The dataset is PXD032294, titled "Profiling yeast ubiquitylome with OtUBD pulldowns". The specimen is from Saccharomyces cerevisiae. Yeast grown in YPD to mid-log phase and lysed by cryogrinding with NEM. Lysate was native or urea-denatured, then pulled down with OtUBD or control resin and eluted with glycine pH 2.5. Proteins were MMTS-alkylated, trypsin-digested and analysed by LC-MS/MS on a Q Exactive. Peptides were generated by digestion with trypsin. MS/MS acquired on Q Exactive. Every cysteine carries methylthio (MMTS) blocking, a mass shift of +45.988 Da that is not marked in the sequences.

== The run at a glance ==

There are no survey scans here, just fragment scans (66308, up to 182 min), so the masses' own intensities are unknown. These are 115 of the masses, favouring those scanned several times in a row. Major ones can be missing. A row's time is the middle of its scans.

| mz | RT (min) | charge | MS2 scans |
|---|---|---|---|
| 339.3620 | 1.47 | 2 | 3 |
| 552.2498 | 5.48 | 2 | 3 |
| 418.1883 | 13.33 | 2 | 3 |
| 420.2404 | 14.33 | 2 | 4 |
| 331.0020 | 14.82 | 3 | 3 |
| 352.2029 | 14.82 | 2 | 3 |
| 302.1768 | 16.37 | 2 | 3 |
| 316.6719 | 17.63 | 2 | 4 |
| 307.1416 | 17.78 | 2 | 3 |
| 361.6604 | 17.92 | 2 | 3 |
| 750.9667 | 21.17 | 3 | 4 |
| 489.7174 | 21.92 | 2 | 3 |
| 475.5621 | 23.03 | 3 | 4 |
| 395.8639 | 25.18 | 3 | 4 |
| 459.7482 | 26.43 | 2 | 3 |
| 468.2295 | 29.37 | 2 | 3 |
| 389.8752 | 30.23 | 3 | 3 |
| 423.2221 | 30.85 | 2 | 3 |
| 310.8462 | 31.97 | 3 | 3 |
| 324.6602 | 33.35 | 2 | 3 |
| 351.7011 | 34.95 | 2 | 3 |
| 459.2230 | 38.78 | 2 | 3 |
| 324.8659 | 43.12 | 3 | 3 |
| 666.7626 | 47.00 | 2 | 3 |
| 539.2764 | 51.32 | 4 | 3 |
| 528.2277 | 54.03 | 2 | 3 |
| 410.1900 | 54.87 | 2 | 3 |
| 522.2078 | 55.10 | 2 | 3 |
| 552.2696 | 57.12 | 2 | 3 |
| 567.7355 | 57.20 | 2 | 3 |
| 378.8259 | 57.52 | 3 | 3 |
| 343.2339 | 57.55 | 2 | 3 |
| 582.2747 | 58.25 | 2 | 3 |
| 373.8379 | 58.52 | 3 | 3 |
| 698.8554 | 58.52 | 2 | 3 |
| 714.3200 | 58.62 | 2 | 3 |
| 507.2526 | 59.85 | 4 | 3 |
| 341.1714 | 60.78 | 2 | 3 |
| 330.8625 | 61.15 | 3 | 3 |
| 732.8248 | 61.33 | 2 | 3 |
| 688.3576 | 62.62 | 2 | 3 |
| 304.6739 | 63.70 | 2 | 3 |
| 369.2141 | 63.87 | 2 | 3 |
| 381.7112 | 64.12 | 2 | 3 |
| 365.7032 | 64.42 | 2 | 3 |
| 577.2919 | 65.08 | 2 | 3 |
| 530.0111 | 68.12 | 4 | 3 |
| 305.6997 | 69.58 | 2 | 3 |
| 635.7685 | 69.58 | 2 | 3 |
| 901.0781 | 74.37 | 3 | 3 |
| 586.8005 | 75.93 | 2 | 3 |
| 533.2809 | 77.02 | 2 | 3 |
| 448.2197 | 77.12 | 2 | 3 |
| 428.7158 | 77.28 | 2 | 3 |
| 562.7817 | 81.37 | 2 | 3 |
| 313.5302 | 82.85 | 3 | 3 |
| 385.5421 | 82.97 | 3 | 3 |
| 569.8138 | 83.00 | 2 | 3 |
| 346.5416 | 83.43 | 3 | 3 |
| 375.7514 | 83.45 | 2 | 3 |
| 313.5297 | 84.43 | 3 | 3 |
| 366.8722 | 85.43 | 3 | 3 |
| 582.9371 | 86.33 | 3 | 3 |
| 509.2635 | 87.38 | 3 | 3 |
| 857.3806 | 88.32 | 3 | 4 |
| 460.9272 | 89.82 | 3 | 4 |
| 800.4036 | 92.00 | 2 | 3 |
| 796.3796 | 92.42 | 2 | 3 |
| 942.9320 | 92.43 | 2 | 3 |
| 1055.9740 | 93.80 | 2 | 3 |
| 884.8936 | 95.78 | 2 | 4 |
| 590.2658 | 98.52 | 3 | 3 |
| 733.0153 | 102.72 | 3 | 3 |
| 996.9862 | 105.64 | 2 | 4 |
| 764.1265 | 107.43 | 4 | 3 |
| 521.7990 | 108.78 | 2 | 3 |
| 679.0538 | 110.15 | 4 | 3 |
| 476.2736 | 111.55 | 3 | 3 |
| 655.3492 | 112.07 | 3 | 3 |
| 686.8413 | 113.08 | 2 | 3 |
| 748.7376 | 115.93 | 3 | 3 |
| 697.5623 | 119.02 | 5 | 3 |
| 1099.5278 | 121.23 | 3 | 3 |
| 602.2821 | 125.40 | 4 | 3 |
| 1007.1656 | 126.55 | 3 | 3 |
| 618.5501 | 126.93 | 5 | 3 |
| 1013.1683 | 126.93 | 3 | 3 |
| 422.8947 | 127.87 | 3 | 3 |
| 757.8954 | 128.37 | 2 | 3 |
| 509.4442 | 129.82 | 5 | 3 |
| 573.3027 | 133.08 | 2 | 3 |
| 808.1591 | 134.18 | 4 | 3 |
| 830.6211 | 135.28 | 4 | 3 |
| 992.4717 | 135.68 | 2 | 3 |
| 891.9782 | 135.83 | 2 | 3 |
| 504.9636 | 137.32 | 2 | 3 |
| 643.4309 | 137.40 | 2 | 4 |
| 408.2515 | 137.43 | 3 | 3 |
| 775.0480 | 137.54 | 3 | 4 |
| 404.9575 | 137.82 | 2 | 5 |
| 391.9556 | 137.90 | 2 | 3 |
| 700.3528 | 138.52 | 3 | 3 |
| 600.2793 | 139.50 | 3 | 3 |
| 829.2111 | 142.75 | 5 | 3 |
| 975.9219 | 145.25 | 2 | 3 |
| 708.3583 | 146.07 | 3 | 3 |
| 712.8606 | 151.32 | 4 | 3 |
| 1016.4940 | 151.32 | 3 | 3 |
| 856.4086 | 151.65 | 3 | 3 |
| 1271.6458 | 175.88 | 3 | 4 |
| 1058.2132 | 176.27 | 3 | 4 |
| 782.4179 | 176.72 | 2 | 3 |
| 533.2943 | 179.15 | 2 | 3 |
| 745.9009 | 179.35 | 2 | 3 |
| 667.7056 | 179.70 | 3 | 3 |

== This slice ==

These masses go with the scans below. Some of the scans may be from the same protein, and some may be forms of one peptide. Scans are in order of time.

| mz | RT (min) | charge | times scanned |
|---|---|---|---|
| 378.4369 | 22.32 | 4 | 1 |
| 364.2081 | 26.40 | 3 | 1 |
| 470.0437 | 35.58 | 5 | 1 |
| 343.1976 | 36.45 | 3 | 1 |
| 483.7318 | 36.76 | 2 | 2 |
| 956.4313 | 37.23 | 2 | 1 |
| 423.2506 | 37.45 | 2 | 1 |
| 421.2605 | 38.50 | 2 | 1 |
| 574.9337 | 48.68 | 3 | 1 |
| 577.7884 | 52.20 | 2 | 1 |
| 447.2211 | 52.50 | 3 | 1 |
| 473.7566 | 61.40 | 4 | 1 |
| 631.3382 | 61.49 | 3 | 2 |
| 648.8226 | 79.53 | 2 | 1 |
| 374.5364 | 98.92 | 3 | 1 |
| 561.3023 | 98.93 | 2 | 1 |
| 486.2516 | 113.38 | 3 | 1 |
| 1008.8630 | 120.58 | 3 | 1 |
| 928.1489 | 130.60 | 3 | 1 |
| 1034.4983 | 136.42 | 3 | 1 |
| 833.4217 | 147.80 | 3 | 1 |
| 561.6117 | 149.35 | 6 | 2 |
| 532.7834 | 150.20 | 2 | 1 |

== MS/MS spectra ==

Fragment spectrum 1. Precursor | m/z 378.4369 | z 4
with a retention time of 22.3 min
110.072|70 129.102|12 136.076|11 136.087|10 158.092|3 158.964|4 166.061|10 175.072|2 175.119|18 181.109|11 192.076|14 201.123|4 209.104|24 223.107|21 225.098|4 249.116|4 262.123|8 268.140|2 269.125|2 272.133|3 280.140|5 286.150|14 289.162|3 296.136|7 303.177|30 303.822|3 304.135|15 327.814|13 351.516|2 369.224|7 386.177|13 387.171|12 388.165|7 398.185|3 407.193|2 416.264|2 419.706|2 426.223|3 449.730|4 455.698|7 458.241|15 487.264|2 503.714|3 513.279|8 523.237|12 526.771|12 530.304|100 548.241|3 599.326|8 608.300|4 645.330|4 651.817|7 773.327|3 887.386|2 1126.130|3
Peak identities: immonium H 110.072 | immonium Y 136.076 | y1-NH3 158.092 | y1 175.119 | a2 181.109 | b2 209.104 | internal HS 225.098 | a3 268.140 | internal RN(+0.98) 272.133 | y2-NH3 286.150 | b3 296.136 | y2 303.177 | b8+++ 327.814 | y9+++ 351.516 | internal NRN(+0.98) 386.177 | y3 416.264 | y8-NH3++ 449.730 | y8++ 458.241 | y5-NH3 513.279 | internal HNRN(+0.98) 523.237 | y9++ 526.771 | y5 530.304 | b10++ 548.241 | y10++ 608.300 | y6 645.330 | y11++ 651.817
ID: AHSYHNRN(+0.98)GGLQR
Chance of being right: 98%

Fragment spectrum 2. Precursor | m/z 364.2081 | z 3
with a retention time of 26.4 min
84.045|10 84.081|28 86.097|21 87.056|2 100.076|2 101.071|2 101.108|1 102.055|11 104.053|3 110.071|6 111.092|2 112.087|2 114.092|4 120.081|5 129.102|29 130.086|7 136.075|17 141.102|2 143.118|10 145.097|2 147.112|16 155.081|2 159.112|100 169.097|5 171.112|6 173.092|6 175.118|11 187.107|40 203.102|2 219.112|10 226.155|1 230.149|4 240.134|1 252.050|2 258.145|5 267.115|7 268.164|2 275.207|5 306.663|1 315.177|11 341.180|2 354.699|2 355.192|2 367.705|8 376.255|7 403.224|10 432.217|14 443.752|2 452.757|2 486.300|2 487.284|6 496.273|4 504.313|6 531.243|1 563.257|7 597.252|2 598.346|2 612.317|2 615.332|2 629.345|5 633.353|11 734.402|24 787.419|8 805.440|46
Peak identities: immonium E-H2O 84.045 | immonium K-NH3 84.081 | immonium Q 101.071 | immonium K 101.108 | immonium E 102.055 | y1-H2O 129.102 | y1-NH3 130.086 | internal VA-CO 143.118 | internal AT-CO 145.097 | y1 147.112 | internal AT-H2O 155.081 | a2 159.112 | b2-H2O 169.097 | internal VA 171.112 | internal AT 173.092 | b2 187.107 | internal TK 230.149 | internal SVA-H2O 240.134 | internal SVA 258.145 | b3-H2O 268.164 | y2 275.207 | y6++ 367.705 | y3 376.255 | y7++ 403.224 | y8-H2O++ 443.752 | y8++ 452.757 | y4-H2O 486.300 | y4-NH3 487.284 | y9++ 496.273 | y4 504.313 | y5 633.353 | y6 734.402 | y7 805.440
ID: VSVATEQTKK
Chance of being right: 99%

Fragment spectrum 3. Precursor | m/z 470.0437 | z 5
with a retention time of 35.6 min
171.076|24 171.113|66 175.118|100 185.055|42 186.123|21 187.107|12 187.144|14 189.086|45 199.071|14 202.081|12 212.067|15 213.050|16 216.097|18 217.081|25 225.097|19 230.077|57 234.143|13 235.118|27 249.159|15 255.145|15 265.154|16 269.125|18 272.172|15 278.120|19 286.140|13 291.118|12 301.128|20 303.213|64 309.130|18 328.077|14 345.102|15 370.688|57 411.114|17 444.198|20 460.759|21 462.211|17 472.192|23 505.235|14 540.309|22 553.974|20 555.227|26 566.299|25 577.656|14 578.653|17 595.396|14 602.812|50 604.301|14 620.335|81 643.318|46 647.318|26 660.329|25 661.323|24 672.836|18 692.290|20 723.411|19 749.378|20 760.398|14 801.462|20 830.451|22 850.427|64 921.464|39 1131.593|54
Peak identities: b2 171.113 | y1 175.118 | internal AGS 216.097 | b3 286.140 | y2 303.213 | internal DND 345.102 | y16+++ 553.974 | y10++ 566.299 | y17+++ 577.656 | y5 620.335 | y6 749.378 | y16++ 830.451 | y7 850.427 | y8 921.464 | y10 1131.593
ID: AVDNDTAGSAGKKPLATESTEKR
Chance of being right: 99%

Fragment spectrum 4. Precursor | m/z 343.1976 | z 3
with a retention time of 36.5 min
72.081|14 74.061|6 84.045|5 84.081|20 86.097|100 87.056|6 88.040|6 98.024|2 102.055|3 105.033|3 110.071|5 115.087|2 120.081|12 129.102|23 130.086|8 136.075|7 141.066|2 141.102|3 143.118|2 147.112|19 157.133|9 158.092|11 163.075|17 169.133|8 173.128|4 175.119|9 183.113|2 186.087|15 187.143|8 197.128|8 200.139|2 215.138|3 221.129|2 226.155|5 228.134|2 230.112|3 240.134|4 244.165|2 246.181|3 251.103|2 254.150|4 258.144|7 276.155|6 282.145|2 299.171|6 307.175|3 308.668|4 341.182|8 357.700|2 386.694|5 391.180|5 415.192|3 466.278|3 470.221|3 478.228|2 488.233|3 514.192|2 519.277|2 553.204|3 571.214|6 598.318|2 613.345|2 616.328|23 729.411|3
Peak identities: y1++ 74.061 | immonium E-H2O 84.045 | immonium K-NH3 84.081 | immonium L/I 86.097 | immonium N 87.056 | immonium D 88.040 | immonium E 102.055 | y1-H2O 129.102 | y1-NH3 130.086 | y1 147.112 | internal NA-CO 158.092 | internal NA 186.087 | a2 200.139 | internal PK 226.155 | b2 228.134 | y2-H2O 258.144 | y2 276.155 | b3-NH3 282.145 | b3 299.171 | y5++ 308.668 | internal PKD 341.182 | y3 391.180 | internal PKDE 470.221 | y4 519.277 | y5-H2O 598.318 | y5 616.328 | y6 729.411
ID: INAIPKDEK
Chance of being right: 99%

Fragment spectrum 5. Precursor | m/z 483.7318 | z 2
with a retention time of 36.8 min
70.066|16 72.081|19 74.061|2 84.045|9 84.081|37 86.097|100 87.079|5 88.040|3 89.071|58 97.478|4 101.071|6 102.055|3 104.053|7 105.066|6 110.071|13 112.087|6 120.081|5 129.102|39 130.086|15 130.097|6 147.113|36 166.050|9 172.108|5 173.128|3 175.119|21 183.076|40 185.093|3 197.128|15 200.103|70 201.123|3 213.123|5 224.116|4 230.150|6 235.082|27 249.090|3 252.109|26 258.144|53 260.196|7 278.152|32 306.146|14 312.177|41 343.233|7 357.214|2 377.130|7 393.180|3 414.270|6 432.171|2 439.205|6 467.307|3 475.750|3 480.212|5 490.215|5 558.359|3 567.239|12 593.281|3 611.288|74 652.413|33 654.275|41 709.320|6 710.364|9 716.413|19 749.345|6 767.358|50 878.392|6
Peak identities: immonium Q-NH3 84.045 | immonium K-NH3 84.081 | immonium L/I 86.097 | immonium D 88.040 | immonium Q 101.071 | immonium M 104.053 | y1-H2O 129.102 | y1-NH3 130.086 | y1 147.113 | a2 172.108 | b2-NH3 183.076 | b2 200.103 | y2 278.152 | internal SSSD 377.130 | y3 393.180 | y8-H2O++ 439.205 | y4 480.212 | y5 567.239 | y6 654.275 | y7-H2O 749.345 | y7 767.358 | y8-NH3 878.392
ID: AQLSSSDMK
Chance of being right: 99%

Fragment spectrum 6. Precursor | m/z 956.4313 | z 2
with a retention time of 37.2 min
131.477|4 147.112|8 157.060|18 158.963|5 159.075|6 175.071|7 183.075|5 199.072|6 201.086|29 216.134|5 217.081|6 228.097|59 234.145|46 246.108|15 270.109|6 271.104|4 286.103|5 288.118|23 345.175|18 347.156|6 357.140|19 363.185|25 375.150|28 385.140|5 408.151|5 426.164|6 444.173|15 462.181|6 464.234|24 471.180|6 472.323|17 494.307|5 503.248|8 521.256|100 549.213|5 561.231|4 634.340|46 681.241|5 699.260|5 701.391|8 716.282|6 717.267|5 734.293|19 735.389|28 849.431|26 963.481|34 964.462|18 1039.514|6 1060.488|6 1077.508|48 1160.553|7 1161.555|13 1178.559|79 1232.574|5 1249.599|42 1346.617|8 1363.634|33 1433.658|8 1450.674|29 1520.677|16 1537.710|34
Peak identities: y1 147.112 | b2-H2O 157.060 | internal SA 159.075 | b2 175.071 | internal AE-H2O 183.075 | internal ES-H2O 199.072 | internal AE 201.086 | y2-H2O 216.134 | internal ES 217.081 | b3-H2O 228.097 | y2 234.145 | b3 246.108 | internal SAE-H2O 270.109 | internal SAE 288.118 | y3-H2O 345.175 | a4 347.156 | b4-H2O 357.140 | y3 363.185 | b4 375.150 | b5-H2O 444.173 | b5 462.181 | y4 464.234 | y5-H2O 503.248 | y5 521.256 | b6 549.213 | y6 634.340 | b8-H2O 716.282 | b8-NH3 717.267 | b8 734.293 | y7 735.389 | y8 849.431 | y9 963.481 | y10-NH3 1060.488 | y10 1077.508 | y11-H2O 1160.553 | y11 1178.559 | y12-NH3 1232.574 | y12 1249.599 | y13-NH3 1346.617 | y13 1363.634 | y14-NH3 1433.658 | y14 1450.674 | y15-NH3 1520.677 | y15 1537.710
ID: SSAESSNATNNNTLGTESK
Chance of being right: 99%

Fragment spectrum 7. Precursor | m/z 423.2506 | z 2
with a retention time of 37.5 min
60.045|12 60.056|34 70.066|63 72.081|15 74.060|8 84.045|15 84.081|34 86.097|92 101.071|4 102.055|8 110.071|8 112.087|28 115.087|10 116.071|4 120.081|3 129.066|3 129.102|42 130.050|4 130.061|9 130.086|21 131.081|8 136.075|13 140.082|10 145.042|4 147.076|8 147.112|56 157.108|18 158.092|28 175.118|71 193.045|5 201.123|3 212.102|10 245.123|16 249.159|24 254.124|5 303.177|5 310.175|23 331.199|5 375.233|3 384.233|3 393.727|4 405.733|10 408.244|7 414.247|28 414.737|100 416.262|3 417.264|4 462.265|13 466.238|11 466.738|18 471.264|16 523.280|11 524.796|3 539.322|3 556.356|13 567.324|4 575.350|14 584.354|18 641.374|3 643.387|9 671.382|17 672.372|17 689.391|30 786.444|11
Peak identities: immonium S 60.045 | immonium L/I 86.097 | immonium R-NH3 112.087 | y1-H2O 157.108 | y1-NH3 158.092 | y1 175.118 | internal LS 201.123 | y2-NH3 245.123 | b2-NH3 254.124 | y3 375.233 | b3 384.233 | precursor-H2O++ 414.247 | precursor-NH3++ 414.737 | y4 462.265 | b4 471.264 | a5 556.356 | b5-NH3 567.324 | y5 575.350 | b5 584.354 | a6 643.387 | b6 671.382 | y6-NH3 672.372 | y6 689.391
ID: RNLSLSR
Chance of being right: 99%

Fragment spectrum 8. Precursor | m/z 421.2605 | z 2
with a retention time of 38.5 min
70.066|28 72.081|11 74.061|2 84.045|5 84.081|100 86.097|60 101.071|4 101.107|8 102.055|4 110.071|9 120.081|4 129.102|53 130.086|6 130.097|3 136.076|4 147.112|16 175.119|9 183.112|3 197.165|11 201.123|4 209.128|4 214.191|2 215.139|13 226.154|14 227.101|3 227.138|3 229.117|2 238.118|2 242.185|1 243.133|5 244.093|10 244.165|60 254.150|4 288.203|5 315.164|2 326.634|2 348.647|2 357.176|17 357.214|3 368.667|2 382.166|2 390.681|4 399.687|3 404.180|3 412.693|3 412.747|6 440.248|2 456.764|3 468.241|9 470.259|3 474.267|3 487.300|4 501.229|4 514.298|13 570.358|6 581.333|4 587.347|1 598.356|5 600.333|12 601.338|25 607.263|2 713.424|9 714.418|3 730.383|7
Peak identities: immonium P 70.066 | immonium Q-NH3 84.045 | immonium K-NH3 84.081 | immonium L/I 86.097 | immonium Q 101.071 | a1 101.107 | y1-H2O 129.102 | y1-NH3 130.086 | y1 147.112 | a2 214.191 | y2-H2O 226.154 | y2-NH3 227.138 | b2 242.185 | y2 244.165 | internal IDQ 357.176 | b3 357.214 | precursor-NH3++ 412.747 | b4-NH3 468.241 | internal IDQI 470.259 | a5 570.358 | b5-NH3 581.333 | b5 598.356 | y5 600.333 | y6 713.424
ID: KIDQIPK
Chance of being right: 99%

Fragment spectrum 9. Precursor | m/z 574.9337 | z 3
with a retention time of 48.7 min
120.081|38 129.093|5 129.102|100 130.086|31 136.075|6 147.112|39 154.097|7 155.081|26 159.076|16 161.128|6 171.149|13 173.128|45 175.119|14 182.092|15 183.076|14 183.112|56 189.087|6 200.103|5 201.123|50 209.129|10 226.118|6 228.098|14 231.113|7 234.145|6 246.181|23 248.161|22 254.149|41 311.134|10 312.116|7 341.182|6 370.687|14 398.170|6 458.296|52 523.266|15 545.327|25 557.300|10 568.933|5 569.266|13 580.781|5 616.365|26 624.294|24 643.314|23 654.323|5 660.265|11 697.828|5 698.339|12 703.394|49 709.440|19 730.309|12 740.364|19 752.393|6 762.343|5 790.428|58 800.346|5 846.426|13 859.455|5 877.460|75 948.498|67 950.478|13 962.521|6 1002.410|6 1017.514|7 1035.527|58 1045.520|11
Peak identities: immonium F 120.081 | y1-H2O 129.102 | y1-NH3 130.086 | y1 147.112 | b2-H2O 182.092 | b2-NH3 183.076 | b2 200.103 | y2 246.181 | b3-H2O 311.134 | b3-NH3 312.116 | y9++ 523.266 | precursor-H2O+++ 568.933 | precursor-NH3+++ 569.266 | y10++ 580.781 | y11++ 624.294 | b6-H2O 660.265 | y12++ 697.828 | b13-H2O++ 730.309 | y13++ 762.343 | y7 846.426 | y9 1045.520
ID: QAEFSDAQGEREEVK
Chance of being right: 99%

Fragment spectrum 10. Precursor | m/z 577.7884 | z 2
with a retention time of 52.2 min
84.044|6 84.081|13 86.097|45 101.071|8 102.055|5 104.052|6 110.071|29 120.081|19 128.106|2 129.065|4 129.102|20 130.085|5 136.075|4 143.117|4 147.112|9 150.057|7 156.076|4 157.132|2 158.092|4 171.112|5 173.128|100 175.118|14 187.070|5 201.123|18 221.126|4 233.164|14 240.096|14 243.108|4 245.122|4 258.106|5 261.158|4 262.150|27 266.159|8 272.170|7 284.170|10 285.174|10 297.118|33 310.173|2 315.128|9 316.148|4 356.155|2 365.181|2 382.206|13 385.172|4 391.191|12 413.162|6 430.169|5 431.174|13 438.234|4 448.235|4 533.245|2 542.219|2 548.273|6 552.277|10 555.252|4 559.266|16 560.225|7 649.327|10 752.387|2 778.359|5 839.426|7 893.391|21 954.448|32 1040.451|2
Peak identities: immonium Q-NH3 84.044 | immonium K-NH3 84.081 | immonium L/I 86.097 | immonium Q 101.071 | y1-H2O 129.102 | y1-NH3 130.085 | immonium Y 136.075 | y1 147.112 | a2 173.128 | b2 201.123 | y2 310.173 | b3 316.148 | b4-H2O 385.172 | y3 438.234 | y4 552.277 | y6 752.387 | y7 839.426 | y8 954.448
ID: TVDSSINQYK
Chance of being right: 99%

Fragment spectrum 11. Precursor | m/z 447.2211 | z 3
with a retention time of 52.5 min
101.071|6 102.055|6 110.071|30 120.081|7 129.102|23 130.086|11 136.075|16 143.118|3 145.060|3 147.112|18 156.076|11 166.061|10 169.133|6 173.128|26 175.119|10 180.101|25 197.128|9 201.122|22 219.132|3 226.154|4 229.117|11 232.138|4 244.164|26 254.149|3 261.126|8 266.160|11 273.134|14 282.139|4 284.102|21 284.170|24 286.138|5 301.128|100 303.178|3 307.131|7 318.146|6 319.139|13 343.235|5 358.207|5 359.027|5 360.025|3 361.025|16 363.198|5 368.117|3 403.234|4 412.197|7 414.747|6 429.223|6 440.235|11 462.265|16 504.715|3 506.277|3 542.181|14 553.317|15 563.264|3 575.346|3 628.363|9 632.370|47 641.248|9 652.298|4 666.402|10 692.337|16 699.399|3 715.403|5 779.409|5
Peak identities: immonium H 110.071 | y1-H2O 129.102 | y1-NH3 130.086 | y1 147.112 | y2-H2O 226.154 | y2 244.164 | y3 343.235 | b5 542.181 | y6 628.363 | b6 641.248 | y7 699.399
ID: SSHDDVAN(+0.98)GIVPK
Chance of being right: 95%

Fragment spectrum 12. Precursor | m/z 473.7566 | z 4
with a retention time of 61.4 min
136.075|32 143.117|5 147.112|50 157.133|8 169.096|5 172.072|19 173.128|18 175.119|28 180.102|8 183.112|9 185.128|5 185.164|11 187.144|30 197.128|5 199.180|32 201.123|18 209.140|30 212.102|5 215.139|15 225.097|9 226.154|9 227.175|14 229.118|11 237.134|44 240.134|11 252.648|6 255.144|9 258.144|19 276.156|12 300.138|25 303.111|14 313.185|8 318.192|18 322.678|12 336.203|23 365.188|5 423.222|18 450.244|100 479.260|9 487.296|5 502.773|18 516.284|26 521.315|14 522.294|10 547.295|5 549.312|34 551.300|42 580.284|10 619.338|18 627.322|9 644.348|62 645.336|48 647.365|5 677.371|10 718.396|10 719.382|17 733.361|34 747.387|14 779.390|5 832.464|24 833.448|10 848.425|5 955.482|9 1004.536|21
Peak identities: y1 147.112 | a2 209.140 | b2 237.134 | y2-H2O 258.144 | y2 276.156 | internal VVN 313.185 | b3-H2O 318.192 | b3 336.203 | y3 423.222 | b4 450.244 | y8++ 502.773 | a5 521.315 | y4 522.294 | b5 549.312 | y9++ 551.300 | b6 677.371 | y6 779.390 | y8 1004.536
ID: HVVNVQNPPKQEVFEK
Chance of being right: 99%

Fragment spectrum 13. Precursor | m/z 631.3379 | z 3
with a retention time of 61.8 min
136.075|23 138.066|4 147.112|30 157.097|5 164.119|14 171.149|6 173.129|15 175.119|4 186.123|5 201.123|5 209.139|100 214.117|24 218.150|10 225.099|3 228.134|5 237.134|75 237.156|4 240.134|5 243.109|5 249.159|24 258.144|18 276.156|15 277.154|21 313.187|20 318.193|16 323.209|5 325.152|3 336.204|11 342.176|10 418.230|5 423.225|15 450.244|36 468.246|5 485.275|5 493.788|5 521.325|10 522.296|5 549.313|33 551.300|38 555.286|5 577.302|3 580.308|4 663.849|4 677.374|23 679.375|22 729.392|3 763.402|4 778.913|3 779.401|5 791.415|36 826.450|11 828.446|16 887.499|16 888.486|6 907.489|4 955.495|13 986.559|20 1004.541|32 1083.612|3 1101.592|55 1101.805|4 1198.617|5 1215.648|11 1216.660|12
Same neutral mass as scan 12, at another charge and at about the same time. Shared peaks include that scan's b6, y1, y2, y3, y4, y6, y8 and y9++.
Peak identities: y1 147.112 | internal VN-CO 186.123 | a2 209.139 | internal VN 214.117 | internal VQ 228.134 | b2 237.134 | internal QN 243.109 | y2-H2O 258.144 | y2 276.156 | internal VVN 313.187 | b3-H2O 318.193 | internal PPK 323.209 | b3 336.204 | internal NVQ 342.176 | y3 423.225 | b4 450.244 | internal KQEV 485.275 | y4 522.296 | b5 549.313 | y9++ 551.300 | internal PPKQE 580.308 | y11-NH3++ 663.849 | b6 677.374 | internal PPKQEV 679.375 | internal PKQEVF 729.392 | y13++ 778.913 | y6 779.401 | b7 791.415 | y14++ 828.446 | b8 888.486 | y7 907.489 | y8 1004.541 | y9 1101.592 | y10-NH3 1198.617 | y10 1215.648 | y10 iso1 1216.660
ID: HVVNVQNPPKQEVFEK
Chance of being right: 99%

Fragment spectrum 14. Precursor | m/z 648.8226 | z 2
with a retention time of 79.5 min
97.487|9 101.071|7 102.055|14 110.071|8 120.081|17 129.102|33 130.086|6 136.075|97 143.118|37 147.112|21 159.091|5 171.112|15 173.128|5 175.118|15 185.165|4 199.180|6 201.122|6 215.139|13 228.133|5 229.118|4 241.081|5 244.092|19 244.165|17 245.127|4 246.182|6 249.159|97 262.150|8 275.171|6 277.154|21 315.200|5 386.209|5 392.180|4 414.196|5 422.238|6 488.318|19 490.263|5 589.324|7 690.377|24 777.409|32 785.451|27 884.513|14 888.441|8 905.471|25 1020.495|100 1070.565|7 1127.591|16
Peak identities: immonium Q 101.071 | immonium Y 136.075 | internal LS-CO 173.128 | y1 175.118 | internal LS 201.122 | internal ID 229.118 | internal DQ 244.092 | y2-NH3 245.127 | a2 249.159 | y2 262.150 | b2 277.154 | b3 392.180 | y4 488.318 | y6 690.377 | y7 777.409 | y8-NH3 888.441 | y8 905.471 | y9 1020.495
ID: YIDQSSDLLSR
Chance of being right: 99%

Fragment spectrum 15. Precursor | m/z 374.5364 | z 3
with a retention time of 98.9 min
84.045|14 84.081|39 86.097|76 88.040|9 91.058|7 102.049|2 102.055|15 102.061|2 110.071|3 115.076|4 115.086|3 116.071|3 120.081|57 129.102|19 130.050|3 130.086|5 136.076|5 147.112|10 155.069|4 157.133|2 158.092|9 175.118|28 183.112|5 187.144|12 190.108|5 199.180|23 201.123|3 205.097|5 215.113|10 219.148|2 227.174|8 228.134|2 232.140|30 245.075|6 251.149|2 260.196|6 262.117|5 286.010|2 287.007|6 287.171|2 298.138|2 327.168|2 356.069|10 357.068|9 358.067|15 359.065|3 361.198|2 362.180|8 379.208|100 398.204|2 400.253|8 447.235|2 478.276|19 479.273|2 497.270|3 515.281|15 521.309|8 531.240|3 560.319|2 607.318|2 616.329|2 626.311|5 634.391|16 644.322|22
Peak identities: immonium E-H2O 84.045 | immonium K-NH3 84.081 | immonium L/I 86.097 | immonium D 88.040 | immonium E 102.055 | immonium F 120.081 | y1-NH3 158.092 | y1 175.118 | y3++ 190.108 | internal FG 205.097 | y2-NH3 215.113 | y2 232.140 | internal DE 245.075 | b3 287.171 | y3-H2O 361.198 | y3-NH3 362.180 | y3 379.208 | b4 400.253 | y4 478.276 | b5-H2O 497.270 | b5 515.281 | y5 607.318 | a6 616.329 | b6-H2O 626.311 | b6 644.322
ID: KSALDEVFGR
Chance of being right: 99%

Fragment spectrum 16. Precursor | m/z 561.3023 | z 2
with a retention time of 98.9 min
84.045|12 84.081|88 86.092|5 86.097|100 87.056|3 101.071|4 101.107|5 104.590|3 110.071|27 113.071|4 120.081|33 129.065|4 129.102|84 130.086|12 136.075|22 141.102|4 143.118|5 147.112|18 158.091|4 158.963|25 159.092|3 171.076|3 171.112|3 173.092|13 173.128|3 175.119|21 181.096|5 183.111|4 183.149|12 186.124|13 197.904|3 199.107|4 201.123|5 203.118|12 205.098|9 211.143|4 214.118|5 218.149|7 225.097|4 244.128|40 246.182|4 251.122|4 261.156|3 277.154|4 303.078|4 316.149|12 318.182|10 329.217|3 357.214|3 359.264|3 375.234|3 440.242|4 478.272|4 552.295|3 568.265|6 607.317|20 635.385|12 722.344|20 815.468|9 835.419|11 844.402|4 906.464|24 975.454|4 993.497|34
The same neutral mass as scan 15, in a different charge state and at about the same time. Shared peaks include scan 15's y1, y4 and y5.
Peak identities: immonium E-H2O 84.045 | immonium K-NH3 84.081 | immonium L/I 86.097 | a1 101.107 | immonium F 120.081 | y1-NH3 158.091 | y1 175.119 | b2-NH3 199.107 | y4 478.272 | precursor-H2O++ 552.295 | y5 607.317 | y6 722.344 | y7 835.419 | y8 906.464 | y9 993.497
ID: KSALDEVFGR
Chance of being right: 99%

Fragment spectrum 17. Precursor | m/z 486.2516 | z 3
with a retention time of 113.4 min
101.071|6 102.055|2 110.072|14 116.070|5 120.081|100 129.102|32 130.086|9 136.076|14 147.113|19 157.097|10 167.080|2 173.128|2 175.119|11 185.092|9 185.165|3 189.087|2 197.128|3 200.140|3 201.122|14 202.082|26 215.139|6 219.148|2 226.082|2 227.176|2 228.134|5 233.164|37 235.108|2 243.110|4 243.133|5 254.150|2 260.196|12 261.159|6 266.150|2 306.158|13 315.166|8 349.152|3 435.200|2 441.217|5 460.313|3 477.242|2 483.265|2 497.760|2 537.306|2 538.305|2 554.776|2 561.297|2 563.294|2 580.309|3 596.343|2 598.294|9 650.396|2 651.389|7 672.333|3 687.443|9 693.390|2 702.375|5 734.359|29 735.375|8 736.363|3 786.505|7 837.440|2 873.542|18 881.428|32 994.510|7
Peak identities: immonium E 102.055 | immonium F 120.081 | y1 175.119 | internal NL-CO 200.140 | internal SN 202.082 | internal NL 228.134 | a2 233.164 | internal FS 235.108 | b2 261.159 | y2 306.158 | internal SNL 315.166 | internal FSN 349.152 | y3 435.200 | y7++ 441.217 | y8++ 497.760 | y9++ 554.776 | y4 563.294 | y10++ 598.294 | y6 734.359 | y7 881.428 | y8 994.510
ID: LFSNLFGNKEMR isolated at M+1
Chance of being right: 99%

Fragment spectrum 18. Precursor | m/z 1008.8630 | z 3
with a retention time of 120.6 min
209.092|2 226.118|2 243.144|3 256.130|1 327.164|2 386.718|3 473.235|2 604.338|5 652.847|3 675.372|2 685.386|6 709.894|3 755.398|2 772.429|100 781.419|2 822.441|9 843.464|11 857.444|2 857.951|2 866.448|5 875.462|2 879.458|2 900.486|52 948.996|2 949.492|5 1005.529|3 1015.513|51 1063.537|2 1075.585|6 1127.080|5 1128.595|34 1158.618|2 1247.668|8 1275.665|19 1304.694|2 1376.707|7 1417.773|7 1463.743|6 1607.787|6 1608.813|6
Peak identities: b2-NH3 226.118 | b2 243.144 | internal PAS 256.130 | b3-NH3 327.164 | y8++ 386.718 | b4 473.235 | y6 604.338 | b13++ 652.847 | y7 675.372 | b6 685.386 | y8-NH3 755.398 | y8 772.429 | b16++ 781.419 | b7 822.441 | y9 843.464 | b18-H2O++ 866.448 | b18++ 875.462 | b8 879.458 | y10 900.486 | b19++ 948.996 | b20++ 1005.529 | y11 1015.513 | b10 1075.585 | b23++ 1127.080 | y12 1128.595 | b11-H2O 1158.618 | b12 1247.668 | y13 1275.665 | b13 1304.694 | y14 1376.707 | b14 1417.773 | y15 1463.743 | y17 1607.787
ID: NKTELVHGPVTAGLGSSTFLDGAPASSAAIR
Chance of being right: 99%

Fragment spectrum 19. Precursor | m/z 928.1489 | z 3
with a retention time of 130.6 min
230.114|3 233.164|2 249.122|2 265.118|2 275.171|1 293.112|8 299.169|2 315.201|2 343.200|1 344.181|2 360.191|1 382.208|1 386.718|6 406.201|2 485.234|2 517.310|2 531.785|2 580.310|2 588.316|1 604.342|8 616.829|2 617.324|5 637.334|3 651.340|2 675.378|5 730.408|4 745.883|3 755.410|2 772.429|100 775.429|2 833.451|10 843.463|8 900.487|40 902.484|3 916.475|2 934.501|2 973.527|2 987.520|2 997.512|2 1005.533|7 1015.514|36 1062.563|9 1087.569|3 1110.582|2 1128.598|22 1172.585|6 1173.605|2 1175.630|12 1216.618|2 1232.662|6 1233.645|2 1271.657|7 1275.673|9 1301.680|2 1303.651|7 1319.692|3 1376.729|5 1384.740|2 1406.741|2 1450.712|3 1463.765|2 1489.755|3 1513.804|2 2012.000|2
Relative to scan 18, this peptide measures about 242.14 Da lighter. Shared peaks include scan 18's y8++, y9, y10, y11, y12, y13, y14 and y15. Shifted by that mass, divided by the ion's charge: scan 18's b7 to 580.310 (b5 here), b10 to 833.451 (b8 here), b12 to 1005.533 (b10 here), b13 to 1062.563 (b11 here), b13++ to 531.785 (b11++ here).
Peak identities: internal TAG 230.114 | internal TF 249.122 | internal AGLG 299.169 | b3 344.181 | y8++ 386.718 | internal PASSAA 485.234 | y5 517.310 | b11++ 531.785 | b5 580.310 | b12++ 588.316 | y6 604.342 | b13++ 616.829 | b6 637.334 | b14-H2O++ 651.340 | y7 675.378 | y8-NH3 755.410 | y8 772.429 | b8 833.451 | y9 843.463 | y10 900.487 | b9-H2O 916.475 | b9 934.501 | b10-H2O 987.520 | y11-H2O 997.512 | b10 1005.533 | y11 1015.514 | b11 1062.563 | y12-H2O 1110.582 | y12 1128.598 | b12 1175.630 | b13 1232.662 | y13 1275.673 | b14-H2O 1301.680 | b14 1319.692 | y14 1376.729 | b15 1406.741 | y15 1463.765 | b16-H2O 1489.755
ID: TELVHGPVTAGLGSSTFLDGAPASSAAIR
Chance of being right: 99%

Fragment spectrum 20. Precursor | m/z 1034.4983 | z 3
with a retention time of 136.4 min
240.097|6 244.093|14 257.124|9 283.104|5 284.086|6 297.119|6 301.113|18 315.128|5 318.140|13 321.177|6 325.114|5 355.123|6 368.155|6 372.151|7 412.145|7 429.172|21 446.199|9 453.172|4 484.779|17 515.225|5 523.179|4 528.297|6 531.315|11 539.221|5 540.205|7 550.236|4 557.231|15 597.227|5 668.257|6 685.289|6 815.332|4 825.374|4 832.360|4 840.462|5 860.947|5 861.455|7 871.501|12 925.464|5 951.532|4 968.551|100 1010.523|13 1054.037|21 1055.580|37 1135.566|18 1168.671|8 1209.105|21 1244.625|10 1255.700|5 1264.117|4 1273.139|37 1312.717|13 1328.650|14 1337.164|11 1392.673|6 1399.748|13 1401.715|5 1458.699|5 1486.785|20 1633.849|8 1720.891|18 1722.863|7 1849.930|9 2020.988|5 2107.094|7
Peak identities: internal DQ 244.093 | internal QQ 257.124 | b3-H2O 283.104 | b3-NH3 284.086 | b3 301.113 | internal ADQ 315.128 | y3 321.177 | internal DQQ 372.151 | b4-NH3 412.145 | b4 429.172 | y9++ 484.779 | y10++ 528.297 | y5 531.315 | b5-H2O 539.221 | b5-NH3 540.205 | b5 557.231 | b6-NH3 597.227 | b7-NH3 668.257 | b7 685.289 | b8-NH3 815.332 | b8 832.360 | y17++ 860.947 | y17++ iso1 861.455 | y8 871.501 | y18++ 925.464 | y9-NH3 951.532 | y9 968.551 | y20++ 1010.523 | y21++ 1054.037 | y10 1055.580 | y22++ 1135.566 | y11 1168.671 | y23++ 1209.105 | y24++ 1244.625 | y12 1255.700 | y25-H2O++ 1264.117 | y25++ 1273.139 | y13 1312.717 | y26-NH3++ 1328.650 | y26++ 1337.164 | y27-NH3++ 1392.673 | y14 1399.748 | y28++ 1458.699 | y15 1486.785 | y16 1633.849 | y17 1720.891 | y18 1849.930 | y21 2107.094
ID: NADQQGAFYSGLESFSSGSLSPPSRPLSSK
Chance of being right: 99%

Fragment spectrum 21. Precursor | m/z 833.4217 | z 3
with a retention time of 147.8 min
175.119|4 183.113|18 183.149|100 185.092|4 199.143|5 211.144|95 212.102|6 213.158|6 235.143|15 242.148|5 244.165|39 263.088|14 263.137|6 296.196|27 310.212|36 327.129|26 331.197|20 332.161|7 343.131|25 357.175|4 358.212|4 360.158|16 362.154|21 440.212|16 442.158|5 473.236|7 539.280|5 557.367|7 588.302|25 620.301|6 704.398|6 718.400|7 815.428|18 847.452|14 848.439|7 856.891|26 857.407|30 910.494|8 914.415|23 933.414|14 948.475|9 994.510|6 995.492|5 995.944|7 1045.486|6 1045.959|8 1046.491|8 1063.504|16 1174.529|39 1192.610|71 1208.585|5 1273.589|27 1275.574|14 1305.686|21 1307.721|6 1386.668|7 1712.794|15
Peak identities: b2 199.143 | y2 244.165 | b3 296.196 | internal VPI 310.212 | internal DPN 327.129 | y3 331.197 | internal IVC 362.154 | internal PNDI 440.212 | internal DPND 442.158 | internal PNDIV 539.280 | y5 557.367 | internal PIVYD 588.302 | y15++ 856.891 | y8 910.494 | y16++ 914.415 | y17++ 995.944 | y18++ 1045.486 | y10 1174.529 | y11 1273.589 | y12 1386.668 | y15 1712.794
ID: VVPIVYDPNDIVCDHSEILSPK
Chance of being right: 90%

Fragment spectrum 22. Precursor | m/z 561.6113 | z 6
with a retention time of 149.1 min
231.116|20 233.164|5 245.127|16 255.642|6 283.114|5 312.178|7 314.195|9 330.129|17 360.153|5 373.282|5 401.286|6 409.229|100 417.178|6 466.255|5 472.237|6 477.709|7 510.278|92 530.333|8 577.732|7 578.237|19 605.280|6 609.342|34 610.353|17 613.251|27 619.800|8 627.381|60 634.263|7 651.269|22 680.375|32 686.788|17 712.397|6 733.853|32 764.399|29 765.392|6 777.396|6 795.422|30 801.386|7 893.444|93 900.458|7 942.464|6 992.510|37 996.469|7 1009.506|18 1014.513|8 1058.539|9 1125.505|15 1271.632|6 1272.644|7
Peak identities: y4++ 255.642 | y2 312.178 | internal PFD 360.153 | y3 409.229 | internal DGPF 417.178 | internal DKLD 472.237 | y4 510.278 | y5 609.342 | y6 680.375 | y7-H2O 777.396 | y7 795.422 | y8 942.464 | b9 1014.513 | b12 1271.632 | b12 iso1 1272.644
ID: NVDTIDKLDVTGLFGGSFHHDGPFDAVTPHR
Chance of being right: 90%

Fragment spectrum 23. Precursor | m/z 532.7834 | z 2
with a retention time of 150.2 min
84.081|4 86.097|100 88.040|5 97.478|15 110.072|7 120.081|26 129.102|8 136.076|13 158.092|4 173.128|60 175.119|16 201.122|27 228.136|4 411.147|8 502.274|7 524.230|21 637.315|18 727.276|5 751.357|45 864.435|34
Peak identities: immonium L/I 86.097 | y1-NH3 158.092 | a2 173.128 | y1 175.119 | b2 201.122 | internal IN 228.136 | y3 411.147 | y4 524.230 | y5 637.315 | y6 751.357 | y7 864.435
ID: SIINLLSCR
Chance of being right: 99%

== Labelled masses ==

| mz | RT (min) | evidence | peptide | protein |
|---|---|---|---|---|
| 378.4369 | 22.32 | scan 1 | AHSYHNRN(+0.98)GGLQR | PAL1 |
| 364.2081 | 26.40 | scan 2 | VSVATEQTKK | IST2 |
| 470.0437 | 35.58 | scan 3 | AVDNDTAGSAGKKPLATESTEKR | IST2 |
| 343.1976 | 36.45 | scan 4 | INAIPKDEK | KAP120 |
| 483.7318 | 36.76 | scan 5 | AQLSSSDMK | IST2 |
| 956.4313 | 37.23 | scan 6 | SSAESSNATNNNTLGTESK | IST2 |
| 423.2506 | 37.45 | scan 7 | RNLSLSR | PAL1 |
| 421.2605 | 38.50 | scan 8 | KIDQIPK | IST2 |
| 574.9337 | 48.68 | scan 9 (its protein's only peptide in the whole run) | QAEFSDAQGEREEVK | PHM6 (rests on one peptide) |
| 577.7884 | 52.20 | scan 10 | TVDSSINQYK | PAL1 |
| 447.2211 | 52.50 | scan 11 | SSHDDVAN(+0.98)GIVPK | IST2 |
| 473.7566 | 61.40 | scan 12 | HVVNVQNPPKQEVFEK | IST2 |
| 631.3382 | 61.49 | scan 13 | HVVNVQNPPKQEVFEK | IST2 |
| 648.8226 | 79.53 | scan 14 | YIDQSSDLLSR | SOK1 |
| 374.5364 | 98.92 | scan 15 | KSALDEVFGR | PAL1 |
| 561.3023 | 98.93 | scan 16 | KSALDEVFGR | PAL1 |
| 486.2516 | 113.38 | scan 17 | LFSNLFGNKEMR isolated at M+1 | ARF1 (or a close relative) |
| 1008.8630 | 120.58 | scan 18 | NKTELVHGPVTAGLGSSTFLDGAPASSAAIR | PAL1 |
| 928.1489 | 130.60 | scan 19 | TELVHGPVTAGLGSSTFLDGAPASSAAIR | PAL1 |
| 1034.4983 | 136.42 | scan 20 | NADQQGAFYSGLESFSSGSLSPPSRPLSSK | PAL1 |
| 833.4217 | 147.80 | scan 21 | VVPIVYDPNDIVCDHSEILSPK | YVC1 |
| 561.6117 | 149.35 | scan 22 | NVDTIDKLDVTGLFGGSFHHDGPFDAVTPHR | PAL1 |
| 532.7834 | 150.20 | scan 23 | SIINLLSCR | SOK1 |

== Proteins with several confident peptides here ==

- Scans 1, 7, 10, 15, 16, 18, 19, 20 and 22: 8 peptides of Protein PAL1 (PAL1, Q05518). These scans cover residues 23-32, 76-105, 234-264, 292-301, 341-371, 376-388 and 413-419 of its 499 residues.
- Scans 2, 3, 5, 6, 8, 11, 12 and 13: 7 peptides of Increased sodium tolerance protein 2 (IST2, P38250). These scans cover residues 410-418, 590-618, 696-718, 763-781, 795-801 and 846-855 of its 946 residues.
- Scans 14 and 23: 2 peptides of Protein SOK1 (SOK1, P40317). These scans cover residues 96-106 and 622-630 of its 901 residues.